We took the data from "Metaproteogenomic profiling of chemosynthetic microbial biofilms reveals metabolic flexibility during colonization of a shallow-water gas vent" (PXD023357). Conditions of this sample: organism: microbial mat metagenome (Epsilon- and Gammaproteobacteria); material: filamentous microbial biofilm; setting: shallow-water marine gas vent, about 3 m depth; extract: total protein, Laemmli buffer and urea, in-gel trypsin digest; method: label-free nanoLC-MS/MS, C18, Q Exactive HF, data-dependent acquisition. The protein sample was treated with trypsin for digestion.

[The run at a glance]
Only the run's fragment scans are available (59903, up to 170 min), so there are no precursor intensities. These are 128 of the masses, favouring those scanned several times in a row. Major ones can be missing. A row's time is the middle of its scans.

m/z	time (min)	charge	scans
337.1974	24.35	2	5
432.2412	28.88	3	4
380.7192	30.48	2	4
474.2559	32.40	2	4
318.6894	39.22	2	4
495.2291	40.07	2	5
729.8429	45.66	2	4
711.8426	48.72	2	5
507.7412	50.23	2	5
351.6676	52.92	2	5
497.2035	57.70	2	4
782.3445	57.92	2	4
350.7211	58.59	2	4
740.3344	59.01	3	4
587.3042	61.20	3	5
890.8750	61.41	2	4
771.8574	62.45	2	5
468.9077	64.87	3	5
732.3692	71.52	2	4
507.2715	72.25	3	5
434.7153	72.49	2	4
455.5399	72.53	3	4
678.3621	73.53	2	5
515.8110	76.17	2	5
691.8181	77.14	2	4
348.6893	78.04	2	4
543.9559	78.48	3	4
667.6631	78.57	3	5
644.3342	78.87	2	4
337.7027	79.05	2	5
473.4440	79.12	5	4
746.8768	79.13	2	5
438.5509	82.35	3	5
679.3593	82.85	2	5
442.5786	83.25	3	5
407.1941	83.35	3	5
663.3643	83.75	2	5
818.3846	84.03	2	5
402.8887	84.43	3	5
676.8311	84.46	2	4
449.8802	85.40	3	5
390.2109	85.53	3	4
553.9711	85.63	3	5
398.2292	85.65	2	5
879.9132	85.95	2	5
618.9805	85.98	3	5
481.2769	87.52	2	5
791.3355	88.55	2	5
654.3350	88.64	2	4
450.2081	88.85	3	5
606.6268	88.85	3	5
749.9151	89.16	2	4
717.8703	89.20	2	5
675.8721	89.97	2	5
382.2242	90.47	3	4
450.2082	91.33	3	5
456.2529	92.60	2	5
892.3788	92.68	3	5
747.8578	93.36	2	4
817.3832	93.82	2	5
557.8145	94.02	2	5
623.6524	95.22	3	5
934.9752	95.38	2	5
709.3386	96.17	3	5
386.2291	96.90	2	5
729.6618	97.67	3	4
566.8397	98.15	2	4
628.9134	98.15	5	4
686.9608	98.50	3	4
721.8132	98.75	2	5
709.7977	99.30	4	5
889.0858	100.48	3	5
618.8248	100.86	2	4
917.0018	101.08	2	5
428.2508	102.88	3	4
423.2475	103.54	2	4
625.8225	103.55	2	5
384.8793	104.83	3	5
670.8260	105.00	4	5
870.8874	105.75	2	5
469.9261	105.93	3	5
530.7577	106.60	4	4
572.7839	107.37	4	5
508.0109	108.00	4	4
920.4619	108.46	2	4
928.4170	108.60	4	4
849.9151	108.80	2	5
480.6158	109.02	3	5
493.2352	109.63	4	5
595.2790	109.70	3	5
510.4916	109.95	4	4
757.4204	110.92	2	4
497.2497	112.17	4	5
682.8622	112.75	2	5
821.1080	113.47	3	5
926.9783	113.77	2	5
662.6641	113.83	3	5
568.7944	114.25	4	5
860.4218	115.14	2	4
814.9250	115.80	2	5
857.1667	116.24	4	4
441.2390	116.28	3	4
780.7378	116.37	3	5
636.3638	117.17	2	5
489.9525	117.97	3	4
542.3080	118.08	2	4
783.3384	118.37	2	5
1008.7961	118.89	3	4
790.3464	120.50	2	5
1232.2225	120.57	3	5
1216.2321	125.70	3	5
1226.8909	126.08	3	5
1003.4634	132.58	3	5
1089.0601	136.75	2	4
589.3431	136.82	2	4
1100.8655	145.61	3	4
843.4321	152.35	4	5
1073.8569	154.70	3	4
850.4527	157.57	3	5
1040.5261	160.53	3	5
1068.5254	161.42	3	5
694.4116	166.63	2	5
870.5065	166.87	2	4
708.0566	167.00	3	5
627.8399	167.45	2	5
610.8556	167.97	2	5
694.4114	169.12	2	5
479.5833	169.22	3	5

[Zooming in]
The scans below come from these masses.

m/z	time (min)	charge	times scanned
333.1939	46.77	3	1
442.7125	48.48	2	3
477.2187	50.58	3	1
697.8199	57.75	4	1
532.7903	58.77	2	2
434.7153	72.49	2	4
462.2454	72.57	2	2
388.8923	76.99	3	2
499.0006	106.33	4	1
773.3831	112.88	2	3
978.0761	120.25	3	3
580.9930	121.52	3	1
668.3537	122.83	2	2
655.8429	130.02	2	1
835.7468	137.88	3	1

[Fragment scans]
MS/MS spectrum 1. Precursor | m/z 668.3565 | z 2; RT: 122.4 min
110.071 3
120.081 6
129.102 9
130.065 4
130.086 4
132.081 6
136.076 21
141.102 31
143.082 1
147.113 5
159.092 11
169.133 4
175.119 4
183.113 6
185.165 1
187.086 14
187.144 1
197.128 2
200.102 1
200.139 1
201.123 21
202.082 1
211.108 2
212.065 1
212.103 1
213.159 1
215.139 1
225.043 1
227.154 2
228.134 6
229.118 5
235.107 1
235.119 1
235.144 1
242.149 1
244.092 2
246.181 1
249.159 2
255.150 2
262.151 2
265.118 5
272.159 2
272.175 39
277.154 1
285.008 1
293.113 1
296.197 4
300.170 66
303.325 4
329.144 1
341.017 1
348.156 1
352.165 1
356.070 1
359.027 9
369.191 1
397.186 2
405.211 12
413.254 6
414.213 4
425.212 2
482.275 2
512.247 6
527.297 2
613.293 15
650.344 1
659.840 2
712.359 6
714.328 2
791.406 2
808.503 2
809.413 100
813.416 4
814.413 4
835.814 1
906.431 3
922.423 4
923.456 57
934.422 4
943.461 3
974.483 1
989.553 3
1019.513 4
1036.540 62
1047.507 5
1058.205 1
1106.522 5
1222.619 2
Labelled peaks: y1 +R at 175.119 | y2 +S at 262.151 | y3 +Y at 425.212 | y4 +S at 512.247 | y5 +T at 613.293 | y6 +V at 712.359 | y7 +P at 809.413 | y7++ at 405.211 | y8 +N at 923.456 | y9 +L at 1036.540 | y10 +W at 1222.619 | b2 +LW at 300.170 | b3 +L at 413.254 | b4 +N at 527.297 | y7-H2O at 791.406 | y8-NH3 at 906.431 | y9-NH3 at 1019.513 | a2 at 272.175 | parent-NH3++ at 659.840 | internal-PV-CO at 169.133 | internal-VT-H2O at 183.113 | internal-PV at 197.128 | internal-LN-CO at 200.139 | internal-VT at 201.123 | internal-NP at 212.103 | internal-LN at 228.134 | internal-WLN at 414.213 | imm(Y) at 136.076 | imm(W) at 159.092
Possible peptides:
  LWLNPVTSYSR: 0.99

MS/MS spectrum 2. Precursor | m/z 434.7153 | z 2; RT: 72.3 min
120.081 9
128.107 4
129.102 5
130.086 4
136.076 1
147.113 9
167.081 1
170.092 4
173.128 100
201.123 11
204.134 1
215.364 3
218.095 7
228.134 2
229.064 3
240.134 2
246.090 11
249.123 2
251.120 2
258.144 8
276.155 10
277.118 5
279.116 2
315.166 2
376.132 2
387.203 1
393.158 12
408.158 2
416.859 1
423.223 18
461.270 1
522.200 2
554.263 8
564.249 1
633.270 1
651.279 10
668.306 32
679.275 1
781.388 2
Labelled peaks: y1 +K at 147.113 | y2 +E at 276.155 | y3 +F at 423.223 | y4 +M at 554.263 | y5 +N at 668.306 | y6 +L at 781.388 | b2 +SL at 201.123 | b3 +N at 315.166 | y1-H2O at 129.102 | y1-NH3 at 130.086 | y2-H2O at 258.144 | y5-NH3 at 651.279 | a2 at 173.128 | internal-NM-CO at 218.095 | internal-LN at 228.134 | internal-NM at 246.090 | internal-FE-CO at 249.123 | internal-MF-CO at 251.120 | internal-FE at 277.118 | internal-MF at 279.116 | internal-NMF at 393.158 | internal-MFE at 408.158 | internal-NMFE at 522.200 | imm(F) at 120.081
Possible peptides:
  SLNMFEK: 0.99

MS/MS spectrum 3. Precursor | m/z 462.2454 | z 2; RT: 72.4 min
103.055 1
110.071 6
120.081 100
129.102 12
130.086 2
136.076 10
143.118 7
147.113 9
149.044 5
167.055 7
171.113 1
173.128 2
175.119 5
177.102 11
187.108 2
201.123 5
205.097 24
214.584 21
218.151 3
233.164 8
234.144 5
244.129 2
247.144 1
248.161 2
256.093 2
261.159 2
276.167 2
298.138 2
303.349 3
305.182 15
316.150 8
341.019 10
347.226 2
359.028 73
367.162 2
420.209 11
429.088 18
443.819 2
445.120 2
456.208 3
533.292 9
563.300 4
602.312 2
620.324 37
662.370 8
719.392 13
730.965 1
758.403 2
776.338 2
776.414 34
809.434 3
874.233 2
Labelled peaks: y1 +K at 147.113 | y2 +A at 218.151 | y3 +S at 305.182 | y4 +D at 420.209 | y5 +L at 533.292 | y6 +S at 620.324 | y7 +V at 719.392 | y8 +G at 776.414 | b2 +FG at 205.097 | y1-H2O at 129.102 | y1-NH3 at 130.086 | y2-NH3 at 201.123 | y6-H2O at 602.312 | y8-H2O at 758.403 | a2 at 177.102 | a3 at 276.167 | internal-VS at 187.108 | internal-GVS at 244.129 | internal-SLD-H2O at 298.138 | internal-SLD at 316.150 | imm(F) at 120.081
Possible peptides:
  FGVSLDSAK: 0.99

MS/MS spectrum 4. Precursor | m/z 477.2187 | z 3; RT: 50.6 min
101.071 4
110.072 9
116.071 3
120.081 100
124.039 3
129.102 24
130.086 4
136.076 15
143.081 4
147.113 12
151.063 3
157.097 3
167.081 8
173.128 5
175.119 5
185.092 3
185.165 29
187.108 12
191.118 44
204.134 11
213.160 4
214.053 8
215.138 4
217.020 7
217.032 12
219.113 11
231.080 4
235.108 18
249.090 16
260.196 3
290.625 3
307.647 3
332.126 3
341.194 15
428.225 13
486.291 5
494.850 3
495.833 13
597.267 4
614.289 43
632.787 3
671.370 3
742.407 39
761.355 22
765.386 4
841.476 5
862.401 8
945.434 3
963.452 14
Labelled peaks: y1 +K at 147.113 | y2 +G at 204.134 | y3 +H at 341.194 | y4 +S at 428.225 | y6 +GE at 614.289 | y6++ at 307.647 | y7 +F at 761.355 | y8 +T at 862.401 | y9 +T at 963.452 | b2 +AF at 219.113 | y1-H2O at 129.102 | y1-NH3 at 130.086 | y2-NH3 at 187.108 | y6-NH3 at 597.267 | y9-H2O at 945.434 | a2 at 191.118 | internal-TM(ox)-H2O at 231.080 | internal-TM(ox) at 249.090 | imm(H) at 110.072 | imm(F) at 120.081
Possible peptides:
  AFTM(ox)TTFGESHGK: 0.99

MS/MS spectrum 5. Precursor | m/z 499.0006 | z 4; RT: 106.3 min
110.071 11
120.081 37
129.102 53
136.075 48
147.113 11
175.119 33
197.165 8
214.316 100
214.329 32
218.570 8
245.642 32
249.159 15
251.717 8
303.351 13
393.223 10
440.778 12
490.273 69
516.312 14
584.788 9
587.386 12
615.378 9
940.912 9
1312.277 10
Labelled peaks: y1 +R at 175.119 | y3 +FA at 393.223 | y4 +P at 490.273 | y4++ at 245.642 | b10++ at 584.788 | imm(H) at 110.071 | imm(F) at 120.081 | imm(Y) at 136.075
Possible peptides:
  KLPYGEHEVDFSTPFAR: 0.90

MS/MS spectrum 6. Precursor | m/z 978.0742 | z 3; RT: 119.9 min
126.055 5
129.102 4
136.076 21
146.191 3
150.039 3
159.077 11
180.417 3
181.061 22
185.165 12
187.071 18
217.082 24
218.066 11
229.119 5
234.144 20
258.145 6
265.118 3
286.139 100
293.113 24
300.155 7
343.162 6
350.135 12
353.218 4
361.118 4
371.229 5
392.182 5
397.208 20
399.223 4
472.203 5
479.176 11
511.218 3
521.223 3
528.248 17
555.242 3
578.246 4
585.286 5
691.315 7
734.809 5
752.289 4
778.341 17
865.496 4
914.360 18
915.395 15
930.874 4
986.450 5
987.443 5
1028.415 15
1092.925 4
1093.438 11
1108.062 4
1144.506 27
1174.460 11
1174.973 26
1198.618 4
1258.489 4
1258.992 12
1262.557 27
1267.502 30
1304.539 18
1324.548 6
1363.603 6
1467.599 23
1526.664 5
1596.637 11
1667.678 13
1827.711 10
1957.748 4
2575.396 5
Labelled peaks: y2 +SK at 234.144 | y3 +Y at 397.208 | y4 +M at 528.248 | y5 +Y at 691.315 | y6 +S at 778.341 | y7 +H at 915.395 | y10 +GTA at 1144.506 | y11 +C(cam) at 1304.539 | y12 +Y at 1467.599 | y13 +E at 1596.637 | y14 +A at 1667.678 | y15 +C(cam) at 1827.711 | y15++ at 914.360 | y17++ +VE at 1028.415 | y19++ +YE at 1174.460 | y21++ +GE at 1267.502 | y1-H2O at 129.102 | y4-NH3 at 511.218 | y21-H2O++ at 1258.489 | y21-NH3++ at 1258.992 | internal-GT at 159.077 | internal-GE at 187.071 | internal-EV at 229.119 | internal-EY-CO at 265.118 | internal-EY at 293.113 | internal-GEY at 350.135 | internal-EC(cam)A at 361.118 | internal-YEV at 392.182 | internal-GEYE at 479.176 | internal-EYEV at 521.223 | imm(Y) at 136.076
Possible peptides:
  SDVPGEYEVEC(cam)AEYC(cam)GTAHSYMYSK: 0.90

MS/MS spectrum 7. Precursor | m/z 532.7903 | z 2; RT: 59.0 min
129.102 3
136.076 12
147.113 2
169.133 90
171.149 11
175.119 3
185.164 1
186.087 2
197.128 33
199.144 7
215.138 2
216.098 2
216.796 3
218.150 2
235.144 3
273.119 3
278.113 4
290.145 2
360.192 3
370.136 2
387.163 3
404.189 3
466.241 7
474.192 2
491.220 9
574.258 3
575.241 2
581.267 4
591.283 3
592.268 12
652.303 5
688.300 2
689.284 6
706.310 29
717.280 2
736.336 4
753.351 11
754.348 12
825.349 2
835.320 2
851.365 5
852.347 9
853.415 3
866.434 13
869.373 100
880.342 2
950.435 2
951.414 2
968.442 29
Labelled peaks: y1 +R at 175.119 | y4 +GAY at 466.241 | y5 +D at 581.267 | y6 +A at 652.303 | y7 +T at 753.351 | y8 +I at 866.434 | b2 +VV at 199.144 | a2 at 171.149 | imm(Y) at 136.076
Possible peptides:
  VVITADGAYR: 0.99

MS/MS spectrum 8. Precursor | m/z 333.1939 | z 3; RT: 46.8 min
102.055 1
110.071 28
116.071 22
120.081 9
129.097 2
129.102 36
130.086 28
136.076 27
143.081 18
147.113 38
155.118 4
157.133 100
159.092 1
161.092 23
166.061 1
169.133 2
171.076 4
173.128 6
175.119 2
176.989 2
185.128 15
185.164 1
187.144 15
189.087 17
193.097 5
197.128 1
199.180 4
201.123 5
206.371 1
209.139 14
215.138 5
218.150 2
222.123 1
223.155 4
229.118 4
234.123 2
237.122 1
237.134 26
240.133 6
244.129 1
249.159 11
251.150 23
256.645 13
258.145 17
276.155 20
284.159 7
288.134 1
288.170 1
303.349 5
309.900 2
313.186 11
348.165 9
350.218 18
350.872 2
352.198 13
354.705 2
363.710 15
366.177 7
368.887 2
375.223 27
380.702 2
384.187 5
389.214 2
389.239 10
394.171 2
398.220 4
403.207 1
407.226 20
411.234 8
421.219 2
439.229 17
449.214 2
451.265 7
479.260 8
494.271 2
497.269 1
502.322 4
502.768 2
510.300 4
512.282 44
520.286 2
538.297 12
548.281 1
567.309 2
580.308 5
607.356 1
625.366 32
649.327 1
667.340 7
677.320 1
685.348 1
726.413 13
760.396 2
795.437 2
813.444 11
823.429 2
Labelled peaks: y1 +K at 147.113 | y2 +E at 276.155 | y3 +V at 375.223 | y4 +H at 512.282 | y4++ at 256.645 | y5 +L at 625.366 | y5++ at 313.186 | y6 +T at 726.413 | y6++ at 363.710 | y7 +S at 813.444 | y7++ at 407.226 | b2 +AL at 185.128 | y1-H2O at 129.102 | y1-NH3 at 130.086 | y2-H2O at 258.145 | y4-H2O at 494.271 | y5-H2O at 607.356 | y6-H2O++ at 354.705 | y7-H2O at 795.437 | y7-H2O++ at 398.220 | a2 at 157.133 | internal-ST-CO at 161.092 | internal-ST-H2O at 171.076 | internal-LS-CO at 173.128 | internal-TL-CO at 187.144 | internal-ST at 189.087 | internal-TL-H2O at 197.128 | internal-LS at 201.123 | internal-HV-CO at 209.139 | internal-TL at 215.138 | internal-LH-CO at 223.155 | internal-VE at 229.118 | internal-HV at 237.134 | internal-LH at 251.150 | internal-HVE-H2O at 348.165 | internal-LHV at 350.218 | internal-TLH at 352.198 | internal-HVE at 366.177 | internal-STLH at 439.229 | internal-TLHV at 451.265 | internal-LHVE at 479.260 | imm(E) at 102.055 | imm(H) at 110.071
Possible peptides:
  ALSTLHVEK: 0.99

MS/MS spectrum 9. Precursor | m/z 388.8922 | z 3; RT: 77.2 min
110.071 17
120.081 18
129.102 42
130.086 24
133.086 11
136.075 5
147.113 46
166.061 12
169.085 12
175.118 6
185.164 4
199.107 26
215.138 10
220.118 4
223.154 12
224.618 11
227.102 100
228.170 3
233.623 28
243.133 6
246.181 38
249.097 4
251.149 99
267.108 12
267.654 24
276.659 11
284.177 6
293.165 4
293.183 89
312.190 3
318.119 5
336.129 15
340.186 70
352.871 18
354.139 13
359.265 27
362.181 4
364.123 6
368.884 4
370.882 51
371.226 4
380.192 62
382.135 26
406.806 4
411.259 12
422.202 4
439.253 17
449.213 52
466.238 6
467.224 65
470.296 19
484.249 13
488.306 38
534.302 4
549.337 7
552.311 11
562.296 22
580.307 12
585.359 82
Labelled peaks: y1 +K at 147.113 | y2 +V at 246.181 | y3 +I at 359.265 | y4 +E at 488.306 | y5 +P at 585.359 | y5++ at 293.183 | b2 +LH at 251.149 | b3 +E at 380.192 | b4 +S at 467.224 | b5 +I at 580.307 | y1-H2O at 129.102 | y1-NH3 at 130.086 | y2-H2O at 228.170 | y4-H2O at 470.296 | y5-H2O++ at 284.177 | b3-H2O at 362.181 | b4-H2O at 449.213 | b5-H2O at 562.296 | a2 at 223.154 | a5 at 552.311 | internal-PE-CO at 199.107 | internal-EI-CO at 215.138 | internal-PE at 227.102 | internal-EI at 243.133 | internal-HE-H2O at 249.097 | internal-HE at 267.108 | internal-HES-H2O at 336.129 | internal-IPE at 340.186 | internal-HES at 354.139 | internal-PEIV at 439.253 | imm(H) at 110.071
Possible peptides:
  LHESIPEIVK: 0.99

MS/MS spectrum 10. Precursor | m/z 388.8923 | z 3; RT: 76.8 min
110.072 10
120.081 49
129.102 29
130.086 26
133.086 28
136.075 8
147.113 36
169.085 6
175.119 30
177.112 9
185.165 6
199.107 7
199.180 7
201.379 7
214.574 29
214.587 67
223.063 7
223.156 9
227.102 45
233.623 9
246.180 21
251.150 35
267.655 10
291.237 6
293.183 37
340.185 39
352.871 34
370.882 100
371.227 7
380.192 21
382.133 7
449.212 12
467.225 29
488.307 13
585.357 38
The same precursor as scan 9 and at about the same time. The peaks in common include that scan's b2, b3, b4, y1, y2, y4, y5 and y5++.
Labelled peaks: y1 +K at 147.113 | y2 +V at 246.180 | y4 +EI at 488.307 | y5 +P at 585.357 | y5++ at 293.183 | b2 +LH at 251.150 | b3 +E at 380.192 | b4 +S at 467.225 | y1-H2O at 129.102 | y1-NH3 at 130.086 | b4-H2O at 449.212 | a2 at 223.156 | internal-IPE at 340.185 | imm(H) at 110.072
Possible peptides:
  LHESIPEIVK: 0.99

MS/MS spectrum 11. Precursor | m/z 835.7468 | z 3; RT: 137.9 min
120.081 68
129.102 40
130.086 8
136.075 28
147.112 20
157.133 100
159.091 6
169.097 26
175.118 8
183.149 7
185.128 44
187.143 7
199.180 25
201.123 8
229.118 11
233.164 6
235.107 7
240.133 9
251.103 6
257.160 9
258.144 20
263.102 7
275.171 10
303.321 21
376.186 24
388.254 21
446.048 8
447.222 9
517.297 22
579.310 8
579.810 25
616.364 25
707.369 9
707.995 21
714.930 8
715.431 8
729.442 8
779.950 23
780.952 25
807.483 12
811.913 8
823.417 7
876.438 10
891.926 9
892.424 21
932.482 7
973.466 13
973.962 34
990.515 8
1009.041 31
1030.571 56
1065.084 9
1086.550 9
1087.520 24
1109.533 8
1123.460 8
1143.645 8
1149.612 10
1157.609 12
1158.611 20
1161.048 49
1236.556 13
Labelled peaks: y1 +K at 147.112 | y2 +Q at 275.171 | y3 +L at 388.254 | y4 +E at 517.297 | y5 +V at 616.364 | y6 +I at 729.442 | y10 at 1149.612 | y14++ at 811.913 | y15++ +C(cam) at 891.926 | y16++ +Y at 973.466 | y18++ +DL at 1087.520 | y19++ +F at 1161.048 | b2 +AI at 185.128 | b4 +FD at 447.222 | y1-H2O at 129.102 | y1-NH3 at 130.086 | y2-H2O at 257.160 | y2-NH3 at 258.144 | a2 at 157.133 | internal-DL-CO at 201.123 | internal-DL at 229.118 | internal-FD-CO at 235.107 | internal-FD at 263.102 | internal-IFD at 376.186 | imm(F) at 120.081 | imm(Y) at 136.075
Possible peptides:
  AIFDLYC(cam)TDEKGSEFIVELQK: 0.99

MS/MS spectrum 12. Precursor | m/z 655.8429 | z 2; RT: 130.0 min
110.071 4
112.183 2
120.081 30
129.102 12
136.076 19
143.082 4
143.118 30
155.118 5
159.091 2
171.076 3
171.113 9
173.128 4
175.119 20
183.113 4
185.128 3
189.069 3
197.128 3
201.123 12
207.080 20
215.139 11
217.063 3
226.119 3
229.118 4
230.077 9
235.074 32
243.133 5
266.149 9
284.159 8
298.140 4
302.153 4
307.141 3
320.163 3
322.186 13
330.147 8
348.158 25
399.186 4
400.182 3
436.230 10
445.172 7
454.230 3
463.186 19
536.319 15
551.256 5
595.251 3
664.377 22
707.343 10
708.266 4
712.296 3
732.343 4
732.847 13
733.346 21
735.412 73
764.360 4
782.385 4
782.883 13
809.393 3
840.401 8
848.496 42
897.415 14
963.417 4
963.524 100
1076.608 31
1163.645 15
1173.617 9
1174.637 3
Labelled peaks: y1 +R at 175.119 | y2 +F at 322.186 | y4 +TI at 536.319 | y5 +Q at 664.377 | y6 +A at 735.412 | y7 +I at 848.496 | y8 +D at 963.524 | y9 +I at 1076.608 | y10 +S at 1163.645 | b2 +M(ox)S at 235.074 | b3 +I at 348.158 | b4 +D at 463.186 | b2-CH4SO at 171.076 | b2-H2O at 217.063 | b3-CH4SO at 284.159 | b3-H2O at 330.147 | b4-CH4SO at 399.186 | b4-H2O at 445.172 | a2 at 207.080 | a3 at 320.163 | internal-SI-CO at 173.128 | internal-SI-H2O at 183.113 | internal-IA at 185.128 | internal-TI-H2O at 197.128 | internal-SI at 201.123 | internal-TI at 215.139 | internal-ID at 229.118 | imm(F) at 120.081
Possible peptides:
  M(ox)SIDIAQTIFR: 0.99

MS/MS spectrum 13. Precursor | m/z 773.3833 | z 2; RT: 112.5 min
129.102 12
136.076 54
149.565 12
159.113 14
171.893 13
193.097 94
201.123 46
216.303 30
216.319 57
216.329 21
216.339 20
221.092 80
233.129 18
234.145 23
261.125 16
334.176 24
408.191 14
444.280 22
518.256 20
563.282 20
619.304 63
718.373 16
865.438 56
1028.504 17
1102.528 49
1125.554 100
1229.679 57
Labelled peaks: y5 at 619.304 | y6 +V at 718.373 | y7 +F at 865.438 | y9 +PY at 1125.554 | y9++ at 563.282 | b2 +GY at 221.092 | b3 +L at 334.176 | b5 +SP at 518.256 | b9 at 1028.504 | y1-H2O at 129.102 | a2 at 193.097 | internal-LS at 201.123 | internal-PY-CO at 233.129 | internal-PY at 261.125 | internal-PYF at 408.191 | imm(Y) at 136.076
Possible peptides:
  GYLSPYFVTNQEK: 0.99

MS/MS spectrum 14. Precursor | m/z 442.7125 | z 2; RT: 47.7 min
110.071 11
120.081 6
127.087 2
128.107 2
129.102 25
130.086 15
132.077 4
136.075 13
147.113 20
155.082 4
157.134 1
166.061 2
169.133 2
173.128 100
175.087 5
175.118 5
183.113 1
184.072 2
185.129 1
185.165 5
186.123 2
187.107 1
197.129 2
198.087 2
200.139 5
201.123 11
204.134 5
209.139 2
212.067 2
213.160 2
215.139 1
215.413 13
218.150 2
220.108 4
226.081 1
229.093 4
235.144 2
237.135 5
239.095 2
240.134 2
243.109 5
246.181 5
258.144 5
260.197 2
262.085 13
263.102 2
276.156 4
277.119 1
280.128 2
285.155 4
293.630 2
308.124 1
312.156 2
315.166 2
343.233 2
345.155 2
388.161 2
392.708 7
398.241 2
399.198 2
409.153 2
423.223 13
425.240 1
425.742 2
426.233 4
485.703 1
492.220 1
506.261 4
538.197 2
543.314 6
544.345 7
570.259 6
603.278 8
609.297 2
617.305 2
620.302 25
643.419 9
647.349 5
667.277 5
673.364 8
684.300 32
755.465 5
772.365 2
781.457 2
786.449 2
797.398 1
Compared with scan 2, the neutral mass is about 15.99 Da heavier. Recurring here: that scan's b2, b3, y1, y2 and y3. Moved by the same mass: that scan's y4 to 570.259, y5 to 684.300.
Labelled peaks: y1 +K at 147.113 | y2 +E at 276.156 | y3 +F at 423.223 | y4 +M(ox) at 570.259 | y5 +N at 684.300 | y6++ +L at 399.198 | b2 +SL at 201.123 | b3 +N at 315.166 | y1-H2O at 129.102 | y1-NH3 at 130.086 | y2-H2O at 258.144 | y4-CH4SO at 506.261 | y4-NH3++ at 277.119 | y5-CH4SO at 620.302 | y5-NH3 at 667.277 | b2-H2O at 183.113 | a2 at 173.128 | internal-NM(ox) at 262.085 | internal-NM(ox)F at 409.153 | internal-NM(ox)FE at 538.197 | imm(F) at 120.081
Possible peptides:
  SLNM(ox)FEK: 0.99

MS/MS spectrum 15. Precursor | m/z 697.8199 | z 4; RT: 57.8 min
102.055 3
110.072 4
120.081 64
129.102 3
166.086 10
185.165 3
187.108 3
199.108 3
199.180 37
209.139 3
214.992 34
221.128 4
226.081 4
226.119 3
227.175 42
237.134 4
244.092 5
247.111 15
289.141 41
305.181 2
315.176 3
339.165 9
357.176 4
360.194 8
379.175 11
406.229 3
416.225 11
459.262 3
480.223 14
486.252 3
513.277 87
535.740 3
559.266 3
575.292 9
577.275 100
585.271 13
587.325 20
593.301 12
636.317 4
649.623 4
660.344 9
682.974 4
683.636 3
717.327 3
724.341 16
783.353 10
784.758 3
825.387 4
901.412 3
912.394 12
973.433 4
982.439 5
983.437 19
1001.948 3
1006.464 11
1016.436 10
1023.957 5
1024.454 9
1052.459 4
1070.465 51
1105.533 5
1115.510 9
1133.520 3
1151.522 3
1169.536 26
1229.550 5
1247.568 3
Labelled peaks: y3 +GM(ox)R at 379.175 | y4 +T at 480.223 | y5 +P at 577.275 | y5++ at 289.141 | y6 +F at 724.341 | y7 +T at 825.387 | b2 +EN at 244.092 | b3 +L at 357.176 | b5 +VH at 593.301 | b10 at 1133.520 | b11 +N at 1247.568 | b18++ at 982.439 | y3-CH4SO at 315.176 | y4-CH4SO at 416.225 | y5-CH4SO at 513.277 | y5-H2O at 559.266 | y6-CH4SO at 660.344 | b2-H2O at 226.081 | b3-H2O at 339.165 | b5-H2O at 575.292 | b8-H2O at 901.412 | b9-H2O at 1016.436 | b10-H2O at 1115.510 | b11-H2O at 1229.550 | b18-H2O++ at 973.433 | b19-H2O++ at 1023.957 | b19-NH3++ at 1024.454 | a1 at 102.055 | internal-PT at 199.108 | internal-VH-CO at 209.139 | internal-VH at 237.134 | imm(H) at 110.072 | imm(F) at 120.081
Possible peptides:
  ENLVHPNDDVNKGQSSNDTFPTGM(ox)R: 0.90

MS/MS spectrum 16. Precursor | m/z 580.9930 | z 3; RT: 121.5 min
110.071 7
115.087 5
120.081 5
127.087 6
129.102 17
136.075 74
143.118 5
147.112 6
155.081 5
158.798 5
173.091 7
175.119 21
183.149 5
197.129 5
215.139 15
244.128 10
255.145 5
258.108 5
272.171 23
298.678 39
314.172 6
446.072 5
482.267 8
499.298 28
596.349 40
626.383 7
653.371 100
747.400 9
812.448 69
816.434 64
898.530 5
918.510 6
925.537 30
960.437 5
Labelled peaks: y1 +R at 175.119 | y2 +P at 272.171 | y4 +NI at 499.298 | y5 +P at 596.349 | y5++ at 298.678 | y6 +G at 653.371 | y7 +Y at 816.434 | b6 at 626.383 | b8 +AD at 812.448 | b9 +I at 925.537 | y2-NH3 at 255.145 | y4-NH3 at 482.267 | internal-GP-CO at 127.087 | internal-GP at 155.081 | imm(Y) at 136.075
Possible peptides:
  KVGILDADIYGPNIPR: 0.55
  KVGLLDADIYGPNIPR: 0.45
These differ only by I and L, which have the same mass.

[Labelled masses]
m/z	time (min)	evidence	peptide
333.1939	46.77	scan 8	ALSTLHVEK
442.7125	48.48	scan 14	SLNM(ox)FEK
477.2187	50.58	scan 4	AFTM(ox)TTFGESHGK
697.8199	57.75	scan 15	ENLVHPNDDVNKGQSSNDTFPTGM(ox)R
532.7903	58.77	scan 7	VVITADGAYR
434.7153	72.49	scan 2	SLNMFEK
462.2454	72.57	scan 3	FGVSLDSAK
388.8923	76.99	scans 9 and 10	LHESIPEIVK
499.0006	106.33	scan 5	KLPYGEHEVDFSTPFAR
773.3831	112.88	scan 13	GYLSPYFVTNQEK
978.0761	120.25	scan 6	SDVPGEYEVEC(cam)AEYC(cam)GTAHSYMYSK
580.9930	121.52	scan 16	KVGILDADIYGPNIPR (I or L uncertain)
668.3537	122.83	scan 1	LWLNPVTSYSR
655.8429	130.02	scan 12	M(ox)SIDIAQTIFR
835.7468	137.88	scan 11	AIFDLYC(cam)TDEKGSEFIVELQK